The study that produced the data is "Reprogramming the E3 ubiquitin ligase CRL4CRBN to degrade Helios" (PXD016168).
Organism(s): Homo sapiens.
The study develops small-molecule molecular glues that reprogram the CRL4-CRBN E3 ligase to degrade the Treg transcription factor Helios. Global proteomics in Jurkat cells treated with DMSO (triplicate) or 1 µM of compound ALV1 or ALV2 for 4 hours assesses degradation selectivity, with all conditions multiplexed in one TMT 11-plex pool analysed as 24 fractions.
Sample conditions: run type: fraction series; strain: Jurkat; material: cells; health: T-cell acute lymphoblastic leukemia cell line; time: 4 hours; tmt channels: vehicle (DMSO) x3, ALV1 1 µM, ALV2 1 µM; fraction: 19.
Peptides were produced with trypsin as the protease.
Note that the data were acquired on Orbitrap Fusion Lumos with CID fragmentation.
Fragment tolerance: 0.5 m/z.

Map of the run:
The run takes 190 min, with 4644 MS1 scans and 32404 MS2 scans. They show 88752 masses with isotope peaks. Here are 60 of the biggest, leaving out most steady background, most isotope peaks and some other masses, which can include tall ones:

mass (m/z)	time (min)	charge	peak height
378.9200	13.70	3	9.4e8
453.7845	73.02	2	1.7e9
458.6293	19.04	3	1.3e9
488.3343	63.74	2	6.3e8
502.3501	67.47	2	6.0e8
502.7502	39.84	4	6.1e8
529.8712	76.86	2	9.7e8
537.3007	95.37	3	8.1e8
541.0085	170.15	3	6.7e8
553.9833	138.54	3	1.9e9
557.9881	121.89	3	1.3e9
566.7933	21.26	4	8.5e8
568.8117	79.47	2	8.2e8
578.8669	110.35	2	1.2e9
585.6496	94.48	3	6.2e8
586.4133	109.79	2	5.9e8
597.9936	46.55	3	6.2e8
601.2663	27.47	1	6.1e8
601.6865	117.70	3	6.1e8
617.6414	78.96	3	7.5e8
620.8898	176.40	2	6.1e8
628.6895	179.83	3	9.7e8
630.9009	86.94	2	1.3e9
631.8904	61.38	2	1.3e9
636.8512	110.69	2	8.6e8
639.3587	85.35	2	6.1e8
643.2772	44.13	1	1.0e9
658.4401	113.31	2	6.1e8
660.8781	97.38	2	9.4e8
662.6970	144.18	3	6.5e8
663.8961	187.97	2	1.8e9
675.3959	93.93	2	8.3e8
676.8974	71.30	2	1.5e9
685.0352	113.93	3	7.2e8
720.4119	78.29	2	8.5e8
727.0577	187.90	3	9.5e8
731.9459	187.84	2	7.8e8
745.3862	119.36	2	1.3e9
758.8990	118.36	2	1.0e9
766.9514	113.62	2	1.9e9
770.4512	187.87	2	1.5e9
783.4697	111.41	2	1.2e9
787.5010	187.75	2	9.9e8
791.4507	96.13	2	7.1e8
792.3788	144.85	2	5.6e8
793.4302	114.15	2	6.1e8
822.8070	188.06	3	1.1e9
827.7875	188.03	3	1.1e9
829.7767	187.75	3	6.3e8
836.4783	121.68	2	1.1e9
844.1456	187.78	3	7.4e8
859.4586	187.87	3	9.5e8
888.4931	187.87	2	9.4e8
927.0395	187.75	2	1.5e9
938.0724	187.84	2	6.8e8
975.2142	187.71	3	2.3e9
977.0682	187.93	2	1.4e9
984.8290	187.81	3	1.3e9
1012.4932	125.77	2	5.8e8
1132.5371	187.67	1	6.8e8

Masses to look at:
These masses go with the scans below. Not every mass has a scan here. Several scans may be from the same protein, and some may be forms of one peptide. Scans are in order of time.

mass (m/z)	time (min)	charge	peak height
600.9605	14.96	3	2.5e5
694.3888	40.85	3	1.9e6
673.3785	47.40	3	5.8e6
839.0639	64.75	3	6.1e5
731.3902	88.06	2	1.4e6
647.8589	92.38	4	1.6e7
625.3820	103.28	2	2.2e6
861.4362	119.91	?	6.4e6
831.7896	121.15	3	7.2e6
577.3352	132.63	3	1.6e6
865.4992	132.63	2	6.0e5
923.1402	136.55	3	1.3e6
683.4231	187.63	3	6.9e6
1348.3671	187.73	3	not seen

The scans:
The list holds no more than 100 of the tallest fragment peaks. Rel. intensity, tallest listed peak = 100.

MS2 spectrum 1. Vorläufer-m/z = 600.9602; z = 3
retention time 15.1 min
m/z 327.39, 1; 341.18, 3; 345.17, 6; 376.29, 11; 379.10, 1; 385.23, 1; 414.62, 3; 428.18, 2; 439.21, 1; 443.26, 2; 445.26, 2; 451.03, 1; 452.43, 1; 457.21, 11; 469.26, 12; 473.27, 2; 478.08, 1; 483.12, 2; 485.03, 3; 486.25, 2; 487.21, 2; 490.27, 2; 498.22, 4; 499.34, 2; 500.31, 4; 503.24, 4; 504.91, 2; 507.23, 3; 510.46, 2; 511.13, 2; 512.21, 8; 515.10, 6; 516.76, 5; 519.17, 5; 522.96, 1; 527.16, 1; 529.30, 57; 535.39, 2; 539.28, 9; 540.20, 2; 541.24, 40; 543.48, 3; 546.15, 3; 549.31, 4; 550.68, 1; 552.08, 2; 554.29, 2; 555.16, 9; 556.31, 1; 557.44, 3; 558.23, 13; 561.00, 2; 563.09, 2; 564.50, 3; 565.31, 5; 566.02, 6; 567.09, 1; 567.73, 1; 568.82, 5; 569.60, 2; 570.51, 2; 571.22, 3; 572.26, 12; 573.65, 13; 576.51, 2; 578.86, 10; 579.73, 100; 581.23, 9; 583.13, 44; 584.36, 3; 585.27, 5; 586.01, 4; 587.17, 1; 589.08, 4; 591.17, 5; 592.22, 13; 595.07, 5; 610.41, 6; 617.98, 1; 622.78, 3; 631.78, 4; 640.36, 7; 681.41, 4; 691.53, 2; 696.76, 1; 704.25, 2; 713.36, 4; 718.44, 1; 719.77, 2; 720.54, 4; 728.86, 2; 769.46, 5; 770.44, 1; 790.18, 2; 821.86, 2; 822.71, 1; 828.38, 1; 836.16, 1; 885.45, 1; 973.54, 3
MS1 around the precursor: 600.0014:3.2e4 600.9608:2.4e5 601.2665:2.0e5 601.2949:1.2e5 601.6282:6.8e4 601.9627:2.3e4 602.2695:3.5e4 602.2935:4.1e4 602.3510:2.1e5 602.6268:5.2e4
Peak annotations:
376.29,y1 +K[TMT6plex]
539.28,y2 +Y
640.36,y3 +T
769.46,y4 +E
973.54,y6 +GM[Oxidation]
728.86,y10 2+
345.17,b1 +[TMT6plex]-D
681.41,b4 +QHA
581.23,b8 2+
631.78,b9 2+ +T
592.22,b3-H2O
572.26,b8-H2O 2+
445.26,a2
540.20,y2 isotope
770.44,y4 isotope
Proposed sequence: [TMT6plex]-DQHAM[Oxidation]GM[Oxidation]ETYK[TMT6plex] - 99%
Protein: Ubiquitin carboxyl-terminal hydrolase 34 (USP34, Q70CQ2)

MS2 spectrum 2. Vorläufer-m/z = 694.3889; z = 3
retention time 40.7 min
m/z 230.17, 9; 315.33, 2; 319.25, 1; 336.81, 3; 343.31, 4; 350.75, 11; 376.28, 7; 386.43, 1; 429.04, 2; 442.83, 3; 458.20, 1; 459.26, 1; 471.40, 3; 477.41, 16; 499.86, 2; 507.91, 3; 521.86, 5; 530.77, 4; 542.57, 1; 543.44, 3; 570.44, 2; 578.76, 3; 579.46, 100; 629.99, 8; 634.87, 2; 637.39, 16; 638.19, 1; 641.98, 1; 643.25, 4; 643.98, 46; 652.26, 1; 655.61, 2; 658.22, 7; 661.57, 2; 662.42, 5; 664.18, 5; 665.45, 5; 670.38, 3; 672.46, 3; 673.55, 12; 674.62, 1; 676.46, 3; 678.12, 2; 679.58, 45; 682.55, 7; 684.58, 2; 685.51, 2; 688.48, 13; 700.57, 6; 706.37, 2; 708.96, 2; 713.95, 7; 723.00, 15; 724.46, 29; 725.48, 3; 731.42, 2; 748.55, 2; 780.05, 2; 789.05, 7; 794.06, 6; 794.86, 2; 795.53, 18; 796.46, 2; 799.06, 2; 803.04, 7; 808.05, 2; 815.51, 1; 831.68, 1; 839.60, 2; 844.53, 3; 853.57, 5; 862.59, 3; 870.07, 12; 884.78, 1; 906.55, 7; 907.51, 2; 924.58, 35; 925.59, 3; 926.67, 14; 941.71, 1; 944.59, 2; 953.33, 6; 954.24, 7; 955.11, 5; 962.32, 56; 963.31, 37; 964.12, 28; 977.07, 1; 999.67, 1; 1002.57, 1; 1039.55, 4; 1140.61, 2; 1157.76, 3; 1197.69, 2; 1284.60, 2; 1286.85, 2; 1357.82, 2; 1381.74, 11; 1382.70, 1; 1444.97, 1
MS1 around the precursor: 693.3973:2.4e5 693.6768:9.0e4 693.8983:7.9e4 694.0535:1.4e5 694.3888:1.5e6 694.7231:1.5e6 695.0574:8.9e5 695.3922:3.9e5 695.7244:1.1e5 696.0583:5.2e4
Peak annotations:
376.28,y1 +K[TMT6plex]
477.41,y2 +T
637.39,y3 +C[Carbamidomethyl]
724.46,y4 +S
795.53,y5 +A
924.58,y6 +E
1039.55,y7 +D
1140.61,y8 +T
1197.69,y9 +G
1381.74,y11 +PS
870.07,y12 2+ +K[TMT6plex]
343.31,b1 +[TMT6plex]-L
700.57,b2 +K[TMT6plex]
350.75,b2 2+
471.40,b5 2+ +PSG
521.86,b6 2+ +T
1157.76,b7 +D
579.46,b7 2+
1286.85,b8 +E
643.98,b8 2+
1357.82,b9 +A
679.58,b9 2+
723.00,b10 2+ +S
803.04,b11 2+ +C[Carbamidomethyl]
853.57,b12 2+ +T
906.55,y6-H2O
713.95,b10-H2O 2+
794.06,b11-H2O 2+
844.53,b12-H2O 2+
315.33,a1
688.48,precursor-H2O 3+
725.48,y4 isotope
796.46,y5 isotope
907.51,y6-H2O isotope
925.59,y6 isotope
1382.70,y11 isotope
Proposed sequence: [TMT6plex]-LK[TMT6plex]PSGTDEASC[Carbamidomethyl]TK[TMT6plex] - 99%
Protein: Ubiquitin carboxyl-terminal hydrolase 38 (USP38, Q8NB14)

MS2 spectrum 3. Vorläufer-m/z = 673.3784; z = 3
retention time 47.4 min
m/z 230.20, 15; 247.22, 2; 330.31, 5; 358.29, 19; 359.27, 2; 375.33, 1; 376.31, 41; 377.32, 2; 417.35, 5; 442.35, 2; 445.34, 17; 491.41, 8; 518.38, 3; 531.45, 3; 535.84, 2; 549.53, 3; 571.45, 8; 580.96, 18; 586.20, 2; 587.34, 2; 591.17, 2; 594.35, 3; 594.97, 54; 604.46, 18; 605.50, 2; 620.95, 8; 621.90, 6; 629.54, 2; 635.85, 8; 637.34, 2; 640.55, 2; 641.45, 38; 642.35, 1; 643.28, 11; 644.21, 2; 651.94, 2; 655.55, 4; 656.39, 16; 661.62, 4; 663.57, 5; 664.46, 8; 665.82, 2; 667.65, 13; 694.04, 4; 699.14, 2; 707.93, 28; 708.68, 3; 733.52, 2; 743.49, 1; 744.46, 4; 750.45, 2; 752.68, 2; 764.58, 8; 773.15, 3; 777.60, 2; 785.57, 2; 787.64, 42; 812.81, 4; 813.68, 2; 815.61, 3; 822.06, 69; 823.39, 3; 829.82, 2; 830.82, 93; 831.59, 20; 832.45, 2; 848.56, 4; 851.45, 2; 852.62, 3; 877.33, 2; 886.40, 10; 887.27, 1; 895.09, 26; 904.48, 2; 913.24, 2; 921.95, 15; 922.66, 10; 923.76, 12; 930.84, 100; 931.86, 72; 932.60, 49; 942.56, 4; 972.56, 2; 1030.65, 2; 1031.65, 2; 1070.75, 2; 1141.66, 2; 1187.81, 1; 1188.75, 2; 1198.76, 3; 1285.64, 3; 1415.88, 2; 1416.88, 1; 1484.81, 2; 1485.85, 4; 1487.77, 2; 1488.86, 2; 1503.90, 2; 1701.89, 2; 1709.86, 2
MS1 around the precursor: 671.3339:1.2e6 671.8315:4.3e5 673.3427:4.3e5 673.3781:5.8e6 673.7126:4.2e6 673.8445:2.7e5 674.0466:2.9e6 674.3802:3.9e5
Peak annotations:
376.31,y1 +K[TMT6plex]
491.41,y2 +D
604.46,y3 +I
733.52,y4 +E
1187.81,y6 +K[TMT6plex]P
594.35,y6 2+
787.64,y9 2+ +PEC[Carbamidomethyl]
830.82,y10 2+ +S
358.29,b1 +[TMT6plex]-Q
445.34,b2 +S
1188.75,b6
1285.64,b7 +P
643.28,b7 2+
707.93,b8 2+ +E
764.58,b9 2+ +I
822.06,b10 2+ +D
330.31,a1
417.35,a2
667.65,precursor-H2O 3+
359.27,b1 isotope
377.32,y1 isotope
605.50,y3 isotope
Proposed sequence: [TMT6plex]-QSPEC[Carbamidomethyl]K[TMT6plex]PEIDK[TMT6plex] - 99%
Protein: DNA repair and recombination protein RAD54-like (RAD54L, Q92698)

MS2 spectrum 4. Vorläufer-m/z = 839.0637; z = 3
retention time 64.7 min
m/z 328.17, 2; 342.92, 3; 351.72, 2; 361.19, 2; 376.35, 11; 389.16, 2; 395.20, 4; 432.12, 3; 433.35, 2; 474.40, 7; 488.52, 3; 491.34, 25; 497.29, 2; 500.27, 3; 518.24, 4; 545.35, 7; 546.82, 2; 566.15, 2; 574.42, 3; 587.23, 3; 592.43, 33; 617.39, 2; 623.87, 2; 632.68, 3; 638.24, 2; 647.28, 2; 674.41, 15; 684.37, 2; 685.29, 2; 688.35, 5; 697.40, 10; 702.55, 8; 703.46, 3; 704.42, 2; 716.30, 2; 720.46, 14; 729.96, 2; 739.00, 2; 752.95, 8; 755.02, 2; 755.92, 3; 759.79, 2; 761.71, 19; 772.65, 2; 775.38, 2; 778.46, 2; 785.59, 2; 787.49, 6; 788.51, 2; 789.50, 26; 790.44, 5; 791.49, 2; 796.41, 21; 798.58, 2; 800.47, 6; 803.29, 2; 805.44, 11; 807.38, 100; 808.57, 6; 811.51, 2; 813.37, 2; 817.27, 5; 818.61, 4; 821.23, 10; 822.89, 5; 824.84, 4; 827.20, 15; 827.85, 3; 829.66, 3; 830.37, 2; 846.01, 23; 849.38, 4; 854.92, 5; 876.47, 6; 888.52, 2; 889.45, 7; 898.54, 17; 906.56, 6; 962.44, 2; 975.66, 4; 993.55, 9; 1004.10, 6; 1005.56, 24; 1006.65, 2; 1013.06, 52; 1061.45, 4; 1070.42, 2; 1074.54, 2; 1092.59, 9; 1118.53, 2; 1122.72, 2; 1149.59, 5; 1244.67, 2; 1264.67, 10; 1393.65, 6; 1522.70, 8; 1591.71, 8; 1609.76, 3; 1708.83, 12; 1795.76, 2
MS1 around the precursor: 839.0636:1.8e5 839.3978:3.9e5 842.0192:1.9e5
Peak annotations:
376.35,y1 +K[TMT6plex]
491.34,y2 +D
592.43,y3 +T
720.46,y4 +Q
807.38,y5 +S
906.56,y6 +V
993.55,y7 +S
1122.72,y8 +E
755.92,y12 2+
474.40,b2 +[TMT6plex]-ML
545.35,b3 +A
674.41,b4 +E
876.47,b6 +SD
1005.56,b7 +E
1092.59,b8 +S
1149.59,b9 +G
1264.67,b10 +D
1393.65,b11 +E
697.40,b11 2+
1522.70,b12 +E
761.71,b12 2+
1609.76,b13 +S
805.44,b13 2+
1708.83,b14 +V
854.92,b14 2+
898.54,b15 2+ +S
962.44,b16 2+ +Q
1013.06,b17 2+ +T
574.42,y3-H2O
702.55,y4-H2O
789.50,y5-H2O
888.52,y6-H2O
975.66,y7-H2O
617.39,y9-H2O 2+
623.87,b10-H2O 2+
688.35,b11-H2O 2+
752.95,b12-H2O 2+
1591.71,b13-H2O
796.41,b13-H2O 2+
846.01,b14-H2O 2+
1004.10,b17-H2O 2+
808.57,y5 isotope
1006.65,b7 isotope
Proposed sequence: [TMT6plex]-MLAESDESGDEESVSQTDK[TMT6plex] - 99%
Protein: Oxysterol-binding protein 1 (OSBP, P22059)

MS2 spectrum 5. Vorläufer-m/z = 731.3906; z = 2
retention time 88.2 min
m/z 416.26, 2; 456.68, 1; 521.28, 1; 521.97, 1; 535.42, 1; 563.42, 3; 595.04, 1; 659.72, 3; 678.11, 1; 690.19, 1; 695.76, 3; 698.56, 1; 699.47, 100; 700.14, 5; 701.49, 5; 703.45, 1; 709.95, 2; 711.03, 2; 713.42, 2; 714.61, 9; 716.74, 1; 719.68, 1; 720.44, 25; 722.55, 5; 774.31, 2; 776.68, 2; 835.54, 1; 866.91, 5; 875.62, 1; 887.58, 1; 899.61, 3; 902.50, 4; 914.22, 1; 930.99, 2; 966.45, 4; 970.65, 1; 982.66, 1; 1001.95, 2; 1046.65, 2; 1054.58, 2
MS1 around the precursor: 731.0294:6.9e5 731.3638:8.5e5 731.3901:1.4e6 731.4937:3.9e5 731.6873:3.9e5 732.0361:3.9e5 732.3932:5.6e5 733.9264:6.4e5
Peak annotations:
899.61,y9
416.26,b2 +[TMT6plex]-GE
563.42,b3 +F
774.31,b6 +PGG
699.47,b5-H2O
722.55,precursor-H2O 2+
Proposed sequence: [TMT6plex]-GEFPGGLM[Oxidation]GPVR - 90%
Protein: Ubiquitin carboxyl-terminal hydrolase 34 (USP34, Q70CQ2)

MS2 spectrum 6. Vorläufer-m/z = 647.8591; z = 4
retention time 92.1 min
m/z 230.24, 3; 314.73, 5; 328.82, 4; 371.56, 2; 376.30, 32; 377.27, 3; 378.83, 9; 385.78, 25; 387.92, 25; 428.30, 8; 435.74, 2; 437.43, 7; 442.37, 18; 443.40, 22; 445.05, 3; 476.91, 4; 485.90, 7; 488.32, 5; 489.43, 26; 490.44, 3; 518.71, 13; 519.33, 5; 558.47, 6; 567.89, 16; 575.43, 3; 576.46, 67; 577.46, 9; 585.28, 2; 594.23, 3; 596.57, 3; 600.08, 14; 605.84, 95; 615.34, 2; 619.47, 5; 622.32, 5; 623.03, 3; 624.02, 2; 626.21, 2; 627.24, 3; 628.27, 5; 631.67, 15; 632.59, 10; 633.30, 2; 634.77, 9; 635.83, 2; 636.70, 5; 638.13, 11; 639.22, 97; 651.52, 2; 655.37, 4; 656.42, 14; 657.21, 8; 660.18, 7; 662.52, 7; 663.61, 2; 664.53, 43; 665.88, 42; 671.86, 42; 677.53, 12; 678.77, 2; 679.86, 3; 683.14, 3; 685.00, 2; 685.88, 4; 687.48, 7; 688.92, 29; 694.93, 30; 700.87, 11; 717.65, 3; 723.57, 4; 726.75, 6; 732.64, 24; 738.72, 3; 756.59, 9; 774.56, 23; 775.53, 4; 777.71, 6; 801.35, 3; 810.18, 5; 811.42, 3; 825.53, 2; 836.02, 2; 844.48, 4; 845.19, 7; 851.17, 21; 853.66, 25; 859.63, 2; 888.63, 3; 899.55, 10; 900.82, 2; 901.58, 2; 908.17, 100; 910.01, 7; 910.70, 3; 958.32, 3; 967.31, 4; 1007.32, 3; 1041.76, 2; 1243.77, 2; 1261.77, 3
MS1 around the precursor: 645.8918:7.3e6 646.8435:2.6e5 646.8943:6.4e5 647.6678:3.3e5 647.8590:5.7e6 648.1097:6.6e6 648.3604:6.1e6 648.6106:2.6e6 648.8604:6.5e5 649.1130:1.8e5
Peak annotations:
376.30,y1 +K[TMT6plex]
489.43,y2 +I
576.46,y3 +S
677.53,y4 +T
774.56,y5 +P
387.92,y5 2+
888.63,y6 +N
1261.77,y9 +PEF
631.67,y9 2+
810.18,y10 2+ +K[TMT6plex]
853.66,y11 2+ +S
967.31,y13 2+ +NL
519.33,b2 +[TMT6plex]-C[Carbamidomethyl]E
656.42,b3 +H
385.78,b4 2+ +N
442.37,b5 2+ +L
664.53,b7 2+ +SK[TMT6plex]
851.17,b10 2+ +PEF
567.89,b10 3+
908.17,b11 2+ +N
605.84,b11 3+
638.13,b12 3+ +P
671.86,b13 3+ +T
700.87,b14 3+ +S
558.47,y3-H2O
756.59,y5-H2O
518.71,b9 3+ or y7 2+
377.27,y1 isotope
490.44,y2 isotope
577.46,y3 isotope
775.53,y5 isotope
Proposed sequence: [TMT6plex]-C[Carbamidomethyl]EHNLSK[TMT6plex]PEFNPTSIK[TMT6plex] - 99%
Protein: Dynactin subunit 4 (DCTN4, Q9UJW0)

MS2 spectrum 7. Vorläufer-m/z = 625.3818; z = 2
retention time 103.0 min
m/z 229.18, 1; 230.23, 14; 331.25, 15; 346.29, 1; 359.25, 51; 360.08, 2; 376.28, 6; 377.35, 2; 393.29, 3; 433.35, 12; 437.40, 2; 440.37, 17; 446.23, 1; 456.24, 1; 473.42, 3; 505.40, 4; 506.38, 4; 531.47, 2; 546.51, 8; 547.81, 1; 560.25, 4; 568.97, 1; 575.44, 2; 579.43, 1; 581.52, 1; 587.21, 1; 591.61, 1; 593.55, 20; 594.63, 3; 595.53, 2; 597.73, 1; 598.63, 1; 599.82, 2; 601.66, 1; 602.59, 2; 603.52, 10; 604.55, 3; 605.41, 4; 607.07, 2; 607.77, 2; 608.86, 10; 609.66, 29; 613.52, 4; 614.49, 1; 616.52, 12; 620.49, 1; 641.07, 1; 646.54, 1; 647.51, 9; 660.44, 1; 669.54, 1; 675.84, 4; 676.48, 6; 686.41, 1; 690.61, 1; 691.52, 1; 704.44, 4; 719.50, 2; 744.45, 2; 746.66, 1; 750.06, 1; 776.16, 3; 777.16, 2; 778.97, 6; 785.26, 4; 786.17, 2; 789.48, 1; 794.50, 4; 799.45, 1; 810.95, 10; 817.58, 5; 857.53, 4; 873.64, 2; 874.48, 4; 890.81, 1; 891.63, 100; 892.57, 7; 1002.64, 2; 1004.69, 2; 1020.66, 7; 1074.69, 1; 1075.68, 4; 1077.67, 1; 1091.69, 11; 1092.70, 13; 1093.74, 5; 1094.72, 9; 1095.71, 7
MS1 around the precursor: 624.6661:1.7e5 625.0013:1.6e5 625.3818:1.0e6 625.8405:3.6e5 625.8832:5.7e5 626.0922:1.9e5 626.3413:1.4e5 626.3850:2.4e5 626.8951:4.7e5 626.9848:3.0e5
Peak annotations:
376.28,y1 +K[TMT6plex]
433.35,y2 +G
546.51,y3 +L
647.51,y4 +T
794.50,y5 +F
891.63,y6 +P
359.25,b1 +[TMT6plex]-E
603.52,b3 +PF
704.44,b4 +T
817.58,b5 +L
874.48,b6 +G
873.64,y6-H2O
331.25,a1
676.48,a4
616.52,precursor-H2O 2+
360.08,b1 isotope
377.35,y1 isotope
604.55,b3 isotope
892.57,y6 isotope
Proposed sequence: [TMT6plex]-EPFTLGK[TMT6plex] - 99%
Protein: Lymphocyte cytosolic protein 2 (LCP2, Q13094)

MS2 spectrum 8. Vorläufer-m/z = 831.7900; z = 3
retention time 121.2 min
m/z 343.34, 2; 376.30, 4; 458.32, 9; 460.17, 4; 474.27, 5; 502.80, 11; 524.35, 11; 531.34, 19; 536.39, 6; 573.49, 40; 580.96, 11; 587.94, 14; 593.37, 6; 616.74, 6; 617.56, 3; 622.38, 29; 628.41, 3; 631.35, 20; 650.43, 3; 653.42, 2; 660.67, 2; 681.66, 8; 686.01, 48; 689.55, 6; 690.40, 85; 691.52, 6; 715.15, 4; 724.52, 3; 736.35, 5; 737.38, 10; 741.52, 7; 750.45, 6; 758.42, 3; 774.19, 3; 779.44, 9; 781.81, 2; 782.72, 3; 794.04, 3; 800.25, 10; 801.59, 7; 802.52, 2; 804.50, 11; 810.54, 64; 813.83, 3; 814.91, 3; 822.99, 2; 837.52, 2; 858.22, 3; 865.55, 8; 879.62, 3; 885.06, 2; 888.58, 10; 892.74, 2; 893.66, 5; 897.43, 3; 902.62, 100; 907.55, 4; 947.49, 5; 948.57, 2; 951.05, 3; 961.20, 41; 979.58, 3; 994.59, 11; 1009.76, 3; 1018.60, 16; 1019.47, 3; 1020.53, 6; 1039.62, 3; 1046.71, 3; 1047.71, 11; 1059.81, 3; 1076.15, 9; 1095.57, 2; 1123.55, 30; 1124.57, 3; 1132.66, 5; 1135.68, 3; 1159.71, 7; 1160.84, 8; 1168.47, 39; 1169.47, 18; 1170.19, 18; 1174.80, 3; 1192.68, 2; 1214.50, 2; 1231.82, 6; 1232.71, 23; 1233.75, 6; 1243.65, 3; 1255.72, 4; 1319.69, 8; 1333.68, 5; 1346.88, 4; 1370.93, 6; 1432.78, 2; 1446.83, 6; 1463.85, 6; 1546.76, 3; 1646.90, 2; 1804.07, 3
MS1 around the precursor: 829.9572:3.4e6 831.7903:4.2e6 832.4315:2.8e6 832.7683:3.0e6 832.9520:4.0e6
Peak annotations:
376.30,y1 +K[TMT6plex]
536.39,y2 +C[Carbamidomethyl]
593.37,y3 +G
690.40,y4 +P
1047.71,y5 +K[TMT6plex]
524.35,y5 2+
1160.84,y6 +L
1370.93,y8 +PI
686.01,y8 2+
750.45,y9 2+ +E
879.62,y11 2+ +EE
961.20,y12 2+ +Y
1018.60,y13 2+ +D
1076.15,y14 2+ +D
343.34,b1 +[TMT6plex]-I
458.32,b2 +D
573.49,b3 +D
736.35,b4 +Y
865.55,b5 +E
994.59,b6 +E
1123.55,b7 +E
1333.68,b9 +PI
1446.83,b10 +L
1804.07,b11 +K[TMT6plex]
902.62,b11 2+
951.05,b12 2+ +P
979.58,b13 2+ +G
837.52,a5
580.96,y6 2+ or y11-H2O 3+
691.52,y4 isotope
1124.57,b7 isotope
Proposed sequence: [TMT6plex]-IDDYEEEPILK[TMT6plex]PGC[Carbamidomethyl]K[TMT6plex] - 99%
Protein: Ubiquitin carboxyl-terminal hydrolase 34 (USP34, Q70CQ2)

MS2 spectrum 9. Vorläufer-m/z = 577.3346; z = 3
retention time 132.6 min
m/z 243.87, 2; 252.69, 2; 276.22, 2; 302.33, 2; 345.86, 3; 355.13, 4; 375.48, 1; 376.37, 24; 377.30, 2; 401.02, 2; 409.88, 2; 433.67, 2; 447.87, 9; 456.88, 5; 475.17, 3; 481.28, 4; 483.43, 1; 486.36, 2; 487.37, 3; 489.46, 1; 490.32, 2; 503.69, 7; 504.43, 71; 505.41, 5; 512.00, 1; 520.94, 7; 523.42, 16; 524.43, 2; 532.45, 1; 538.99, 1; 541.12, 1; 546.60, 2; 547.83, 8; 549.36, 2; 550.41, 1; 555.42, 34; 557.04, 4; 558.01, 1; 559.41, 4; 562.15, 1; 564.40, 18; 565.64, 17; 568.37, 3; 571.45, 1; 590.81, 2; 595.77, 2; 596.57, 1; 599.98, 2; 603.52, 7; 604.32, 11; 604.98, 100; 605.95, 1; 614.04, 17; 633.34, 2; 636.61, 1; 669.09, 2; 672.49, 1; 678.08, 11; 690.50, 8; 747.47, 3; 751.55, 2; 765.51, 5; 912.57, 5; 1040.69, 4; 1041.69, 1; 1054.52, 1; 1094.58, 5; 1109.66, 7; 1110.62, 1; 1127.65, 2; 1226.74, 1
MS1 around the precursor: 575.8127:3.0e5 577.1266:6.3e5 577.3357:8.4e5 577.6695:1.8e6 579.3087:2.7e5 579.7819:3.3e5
Peak annotations:
376.37,y1 +K[TMT6plex]
504.43,y2 +Q
603.52,y3 +V
302.33,y3 2+
690.50,y4 +S
345.86,y4 2+
409.88,y5 2+ +Q
765.51,b5
912.57,b6 +F
456.88,b6 2+
1040.69,b7 +Q
520.94,b7 2+
1127.65,b8 +S
564.40,b8 2+
1226.74,b9 +V
614.04,b9 2+
678.08,b10 2+ +Q
487.37,y2-NH3
568.37,y8-H2O 2+
559.41,b3-H2O
747.47,b5-H2O
447.87,b6-H2O 2+
1109.66,b8-H2O
555.42,b8-H2O 2+
604.98,b9-H2O 2+
669.09,b10-H2O 2+
377.30,y1 isotope
505.41,y2 isotope
1041.69,b7 isotope
Proposed sequence: [TMT6plex]-VTFTSFQSVQK[TMT6plex] - 99%
Protein: Ubiquitin carboxyl-terminal hydrolase 38 (USP38, Q8NB14)

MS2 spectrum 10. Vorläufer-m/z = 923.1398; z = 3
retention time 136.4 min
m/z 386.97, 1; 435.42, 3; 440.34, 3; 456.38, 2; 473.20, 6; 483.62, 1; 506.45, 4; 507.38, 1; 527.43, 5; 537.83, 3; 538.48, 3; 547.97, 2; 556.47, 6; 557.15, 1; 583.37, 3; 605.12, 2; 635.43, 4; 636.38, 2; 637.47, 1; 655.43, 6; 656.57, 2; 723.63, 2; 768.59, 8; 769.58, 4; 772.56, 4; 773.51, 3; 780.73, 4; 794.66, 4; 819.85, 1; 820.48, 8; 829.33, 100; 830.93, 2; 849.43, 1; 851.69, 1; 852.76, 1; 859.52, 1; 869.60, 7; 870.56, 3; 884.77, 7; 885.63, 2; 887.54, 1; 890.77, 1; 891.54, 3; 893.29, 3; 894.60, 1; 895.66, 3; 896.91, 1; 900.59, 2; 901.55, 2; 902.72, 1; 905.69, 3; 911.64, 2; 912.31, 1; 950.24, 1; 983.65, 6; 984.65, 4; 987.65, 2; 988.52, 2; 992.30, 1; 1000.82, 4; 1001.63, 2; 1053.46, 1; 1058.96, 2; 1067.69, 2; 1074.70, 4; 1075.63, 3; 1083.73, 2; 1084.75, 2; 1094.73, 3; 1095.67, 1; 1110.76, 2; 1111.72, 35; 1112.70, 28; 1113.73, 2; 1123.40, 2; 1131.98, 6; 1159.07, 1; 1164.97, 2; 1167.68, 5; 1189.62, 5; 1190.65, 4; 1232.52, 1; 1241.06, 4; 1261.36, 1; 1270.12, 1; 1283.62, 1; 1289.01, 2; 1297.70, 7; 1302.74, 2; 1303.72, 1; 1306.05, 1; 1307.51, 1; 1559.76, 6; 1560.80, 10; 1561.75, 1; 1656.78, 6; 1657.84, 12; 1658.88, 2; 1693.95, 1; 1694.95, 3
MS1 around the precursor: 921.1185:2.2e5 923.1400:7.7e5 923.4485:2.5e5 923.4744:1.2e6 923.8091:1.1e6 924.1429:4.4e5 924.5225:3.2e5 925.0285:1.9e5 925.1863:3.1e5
Peak annotations:
435.42,y3 +FIR
506.45,y4 +A
635.43,y5 +E
772.56,y6 +H
987.65,y8 +SQ
1074.70,y9 +S
537.83,y9 2+
1189.62,y10 +D
1302.74,y11 +L
1559.76,y13 +PC[Carbamidomethyl]
1656.78,y14 +P
829.33,y14 2+
440.34,b2 +[TMT6plex]-PL
527.43,b3 +S
655.43,b4 +Q
768.59,b5 +L
869.60,b6 +T
983.65,b7 +N
1111.72,b8 +Q
1094.73,b8-NH3
1560.80,b12-H2O
507.38,y4 isotope
636.38,y5 isotope
656.57,b4 isotope
769.58,b5 isotope
870.56,b6 isotope
984.65,b7 isotope
988.52,y8 isotope
1075.63,y9 isotope
1095.67,b8-NH3 isotope
1112.70,b8 isotope
1303.72,y11 isotope
1561.75,b12-H2O isotope
Proposed sequence: [TMT6plex]-PLSQLTNQPPC[Carbamidomethyl]LDSSQHEAFIR - 99%
Protein: DNA repair and recombination protein RAD54-like (RAD54L, Q92698)

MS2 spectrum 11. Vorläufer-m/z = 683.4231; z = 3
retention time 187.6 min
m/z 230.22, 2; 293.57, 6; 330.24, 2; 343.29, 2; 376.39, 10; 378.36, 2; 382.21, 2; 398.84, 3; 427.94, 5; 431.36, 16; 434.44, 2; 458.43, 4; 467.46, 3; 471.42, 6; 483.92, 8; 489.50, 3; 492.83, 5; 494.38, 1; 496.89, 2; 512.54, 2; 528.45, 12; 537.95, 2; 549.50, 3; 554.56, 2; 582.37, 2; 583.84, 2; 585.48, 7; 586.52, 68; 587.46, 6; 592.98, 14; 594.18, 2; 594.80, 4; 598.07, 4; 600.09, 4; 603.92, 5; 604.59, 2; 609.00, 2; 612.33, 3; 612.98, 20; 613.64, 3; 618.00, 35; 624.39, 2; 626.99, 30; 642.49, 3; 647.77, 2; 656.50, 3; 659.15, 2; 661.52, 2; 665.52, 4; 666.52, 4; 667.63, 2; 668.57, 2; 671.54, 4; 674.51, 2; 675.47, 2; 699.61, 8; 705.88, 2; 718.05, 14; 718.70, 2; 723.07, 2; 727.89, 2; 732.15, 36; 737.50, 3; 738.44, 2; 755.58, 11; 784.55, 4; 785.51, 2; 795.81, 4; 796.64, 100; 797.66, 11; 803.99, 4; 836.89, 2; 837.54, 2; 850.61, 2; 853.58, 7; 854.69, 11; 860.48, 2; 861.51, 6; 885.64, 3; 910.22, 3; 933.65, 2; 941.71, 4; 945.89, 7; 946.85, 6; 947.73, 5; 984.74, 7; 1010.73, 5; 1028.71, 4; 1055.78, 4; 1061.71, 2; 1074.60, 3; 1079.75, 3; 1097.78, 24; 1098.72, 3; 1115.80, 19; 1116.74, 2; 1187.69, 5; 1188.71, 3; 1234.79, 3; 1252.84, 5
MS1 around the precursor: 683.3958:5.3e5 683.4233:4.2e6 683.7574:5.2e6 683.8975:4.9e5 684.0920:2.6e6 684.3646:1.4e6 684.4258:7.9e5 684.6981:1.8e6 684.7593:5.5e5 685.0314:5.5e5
Peak annotations:
376.39,y1 +K[TMT6plex]
489.50,y2 +L
586.52,y3 +P
699.61,y4 +L
796.64,y5 +P
598.07,y9 2+
853.58,y14 2+
343.29,b1 +[TMT6plex]-I
585.48,b3 +LE
642.49,b4 +G
755.58,b5 +L
854.69,b6 +V
941.71,b7 +S
1028.71,b8 +S
1115.80,b9 +S
1252.84,b10 +H
626.99,b10 2+
732.15,b12 2+ +PL
1010.73,b8-H2O
1097.78,b9-H2O
1234.79,b10-H2O
618.00,b10-H2O 2+
587.46,y3 isotope
797.66,y5 isotope
1098.72,b9-H2O isotope
1116.74,b9 isotope
Proposed sequence: [TMT6plex]-ILEGLVSSSHPLPLK[TMT6plex] - 99%
Protein: Ubiquitin carboxyl-terminal hydrolase 38 (USP38, Q8NB14)

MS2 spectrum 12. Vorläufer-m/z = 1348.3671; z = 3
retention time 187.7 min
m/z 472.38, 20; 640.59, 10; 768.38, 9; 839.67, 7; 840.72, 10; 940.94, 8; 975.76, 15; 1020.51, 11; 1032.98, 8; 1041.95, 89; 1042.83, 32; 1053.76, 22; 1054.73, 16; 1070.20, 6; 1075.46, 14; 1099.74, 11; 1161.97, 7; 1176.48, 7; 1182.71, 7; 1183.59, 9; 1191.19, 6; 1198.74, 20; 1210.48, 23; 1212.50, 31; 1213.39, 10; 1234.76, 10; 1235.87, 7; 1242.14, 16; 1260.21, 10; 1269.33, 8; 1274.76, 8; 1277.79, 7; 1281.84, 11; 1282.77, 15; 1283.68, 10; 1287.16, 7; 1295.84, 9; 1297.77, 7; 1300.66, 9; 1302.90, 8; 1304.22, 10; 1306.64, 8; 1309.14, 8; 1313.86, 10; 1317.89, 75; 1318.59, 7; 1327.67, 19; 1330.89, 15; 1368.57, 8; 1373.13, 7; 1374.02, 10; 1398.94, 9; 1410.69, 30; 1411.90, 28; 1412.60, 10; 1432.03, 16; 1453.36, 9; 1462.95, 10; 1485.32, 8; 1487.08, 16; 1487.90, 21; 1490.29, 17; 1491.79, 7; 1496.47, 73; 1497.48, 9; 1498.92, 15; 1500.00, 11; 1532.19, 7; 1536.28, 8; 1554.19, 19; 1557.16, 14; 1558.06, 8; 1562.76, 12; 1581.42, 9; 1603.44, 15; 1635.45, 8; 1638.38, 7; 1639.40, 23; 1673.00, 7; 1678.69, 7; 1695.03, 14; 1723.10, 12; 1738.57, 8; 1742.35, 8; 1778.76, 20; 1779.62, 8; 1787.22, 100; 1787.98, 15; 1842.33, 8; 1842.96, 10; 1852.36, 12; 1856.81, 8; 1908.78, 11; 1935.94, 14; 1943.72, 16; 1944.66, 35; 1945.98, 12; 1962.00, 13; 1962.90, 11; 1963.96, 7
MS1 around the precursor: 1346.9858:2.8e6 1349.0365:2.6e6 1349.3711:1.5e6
Peak annotations:
1075.46,y9
1302.90,y11 +NL
1498.92,y13 +PV
1041.95,y17 2+
1212.50,y20 2+ +PED
1638.38,y28 2+
472.38,b2 +[TMT6plex]-IE
768.38,b5 +PAQ
839.67,b6 +A
1053.76,b8 +VD
1182.71,b9 +E
1281.84,b10 +V
1410.69,b11 +E
1962.00,b16
640.59,b4 or y16 3+
1054.73,b8 isotope
1500.00,y13 isotope
1962.90,b16 isotope
Proposed sequence: [TMT6plex]-IEPAQAVDEVEPLPEDYYTRPVNLTEVTTLQQR - 90%
Protein: Dynactin subunit 4 (DCTN4, Q9UJW0)

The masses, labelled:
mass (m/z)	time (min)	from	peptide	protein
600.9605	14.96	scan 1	[TMT6plex]-DQHAM[Oxidation]GM[Oxidation]ETYK[TMT6plex]	USP34
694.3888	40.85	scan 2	[TMT6plex]-LK[TMT6plex]PSGTDEASC[Carbamidomethyl]TK[TMT6plex]	USP38
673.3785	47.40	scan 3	[TMT6plex]-QSPEC[Carbamidomethyl]K[TMT6plex]PEIDK[TMT6plex]	RAD54L
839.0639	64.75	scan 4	[TMT6plex]-MLAESDESGDEESVSQTDK[TMT6plex]	OSBP
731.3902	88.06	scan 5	[TMT6plex]-GEFPGGLM[Oxidation]GPVR	USP34
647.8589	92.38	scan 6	[TMT6plex]-C[Carbamidomethyl]EHNLSK[TMT6plex]PEFNPTSIK[TMT6plex]	DCTN4
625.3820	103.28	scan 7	[TMT6plex]-EPFTLGK[TMT6plex]	LCP2
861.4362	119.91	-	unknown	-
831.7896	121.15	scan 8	[TMT6plex]-IDDYEEEPILK[TMT6plex]PGC[Carbamidomethyl]K[TMT6plex]	USP34
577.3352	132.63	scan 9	[TMT6plex]-VTFTSFQSVQK[TMT6plex]	USP38
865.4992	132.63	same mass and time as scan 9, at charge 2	[TMT6plex]-VTFTSFQSVQK[TMT6plex]	USP38
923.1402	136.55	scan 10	[TMT6plex]-PLSQLTNQPPC[Carbamidomethyl]LDSSQHEAFIR	RAD54L
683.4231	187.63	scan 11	[TMT6plex]-ILEGLVSSSHPLPLK[TMT6plex]	USP38
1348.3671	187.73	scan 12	[TMT6plex]-IEPAQAVDEVEPLPEDYYTRPVNLTEVTTLQQR	DCTN4

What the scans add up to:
- Scans 1, 5 and 8: 3 peptides of Ubiquitin carboxyl-terminal hydrolase 34 (USP34, Q70CQ2). These scans cover residues 1040-1050, 1269-1280 and 1718-1732 of its 3546 residues.
- Scans 2, 9 and 11: 3 peptides of Ubiquitin carboxyl-terminal hydrolase 38 (USP38, Q8NB14). These scans cover residues 4-18, 824-836 and 921-931 of its 1042 residues.
- Scans 3 and 10: 2 peptides of DNA repair and recombination protein RAD54-like (RAD54L, Q92698). These scans cover residues 54-75 and 203-213 of its 747 residues.
- Scans 6 and 12: 2 peptides of Dynactin subunit 4 (DCTN4, Q9UJW0). These scans cover residues 216-248 and 280-295 of its 460 residues.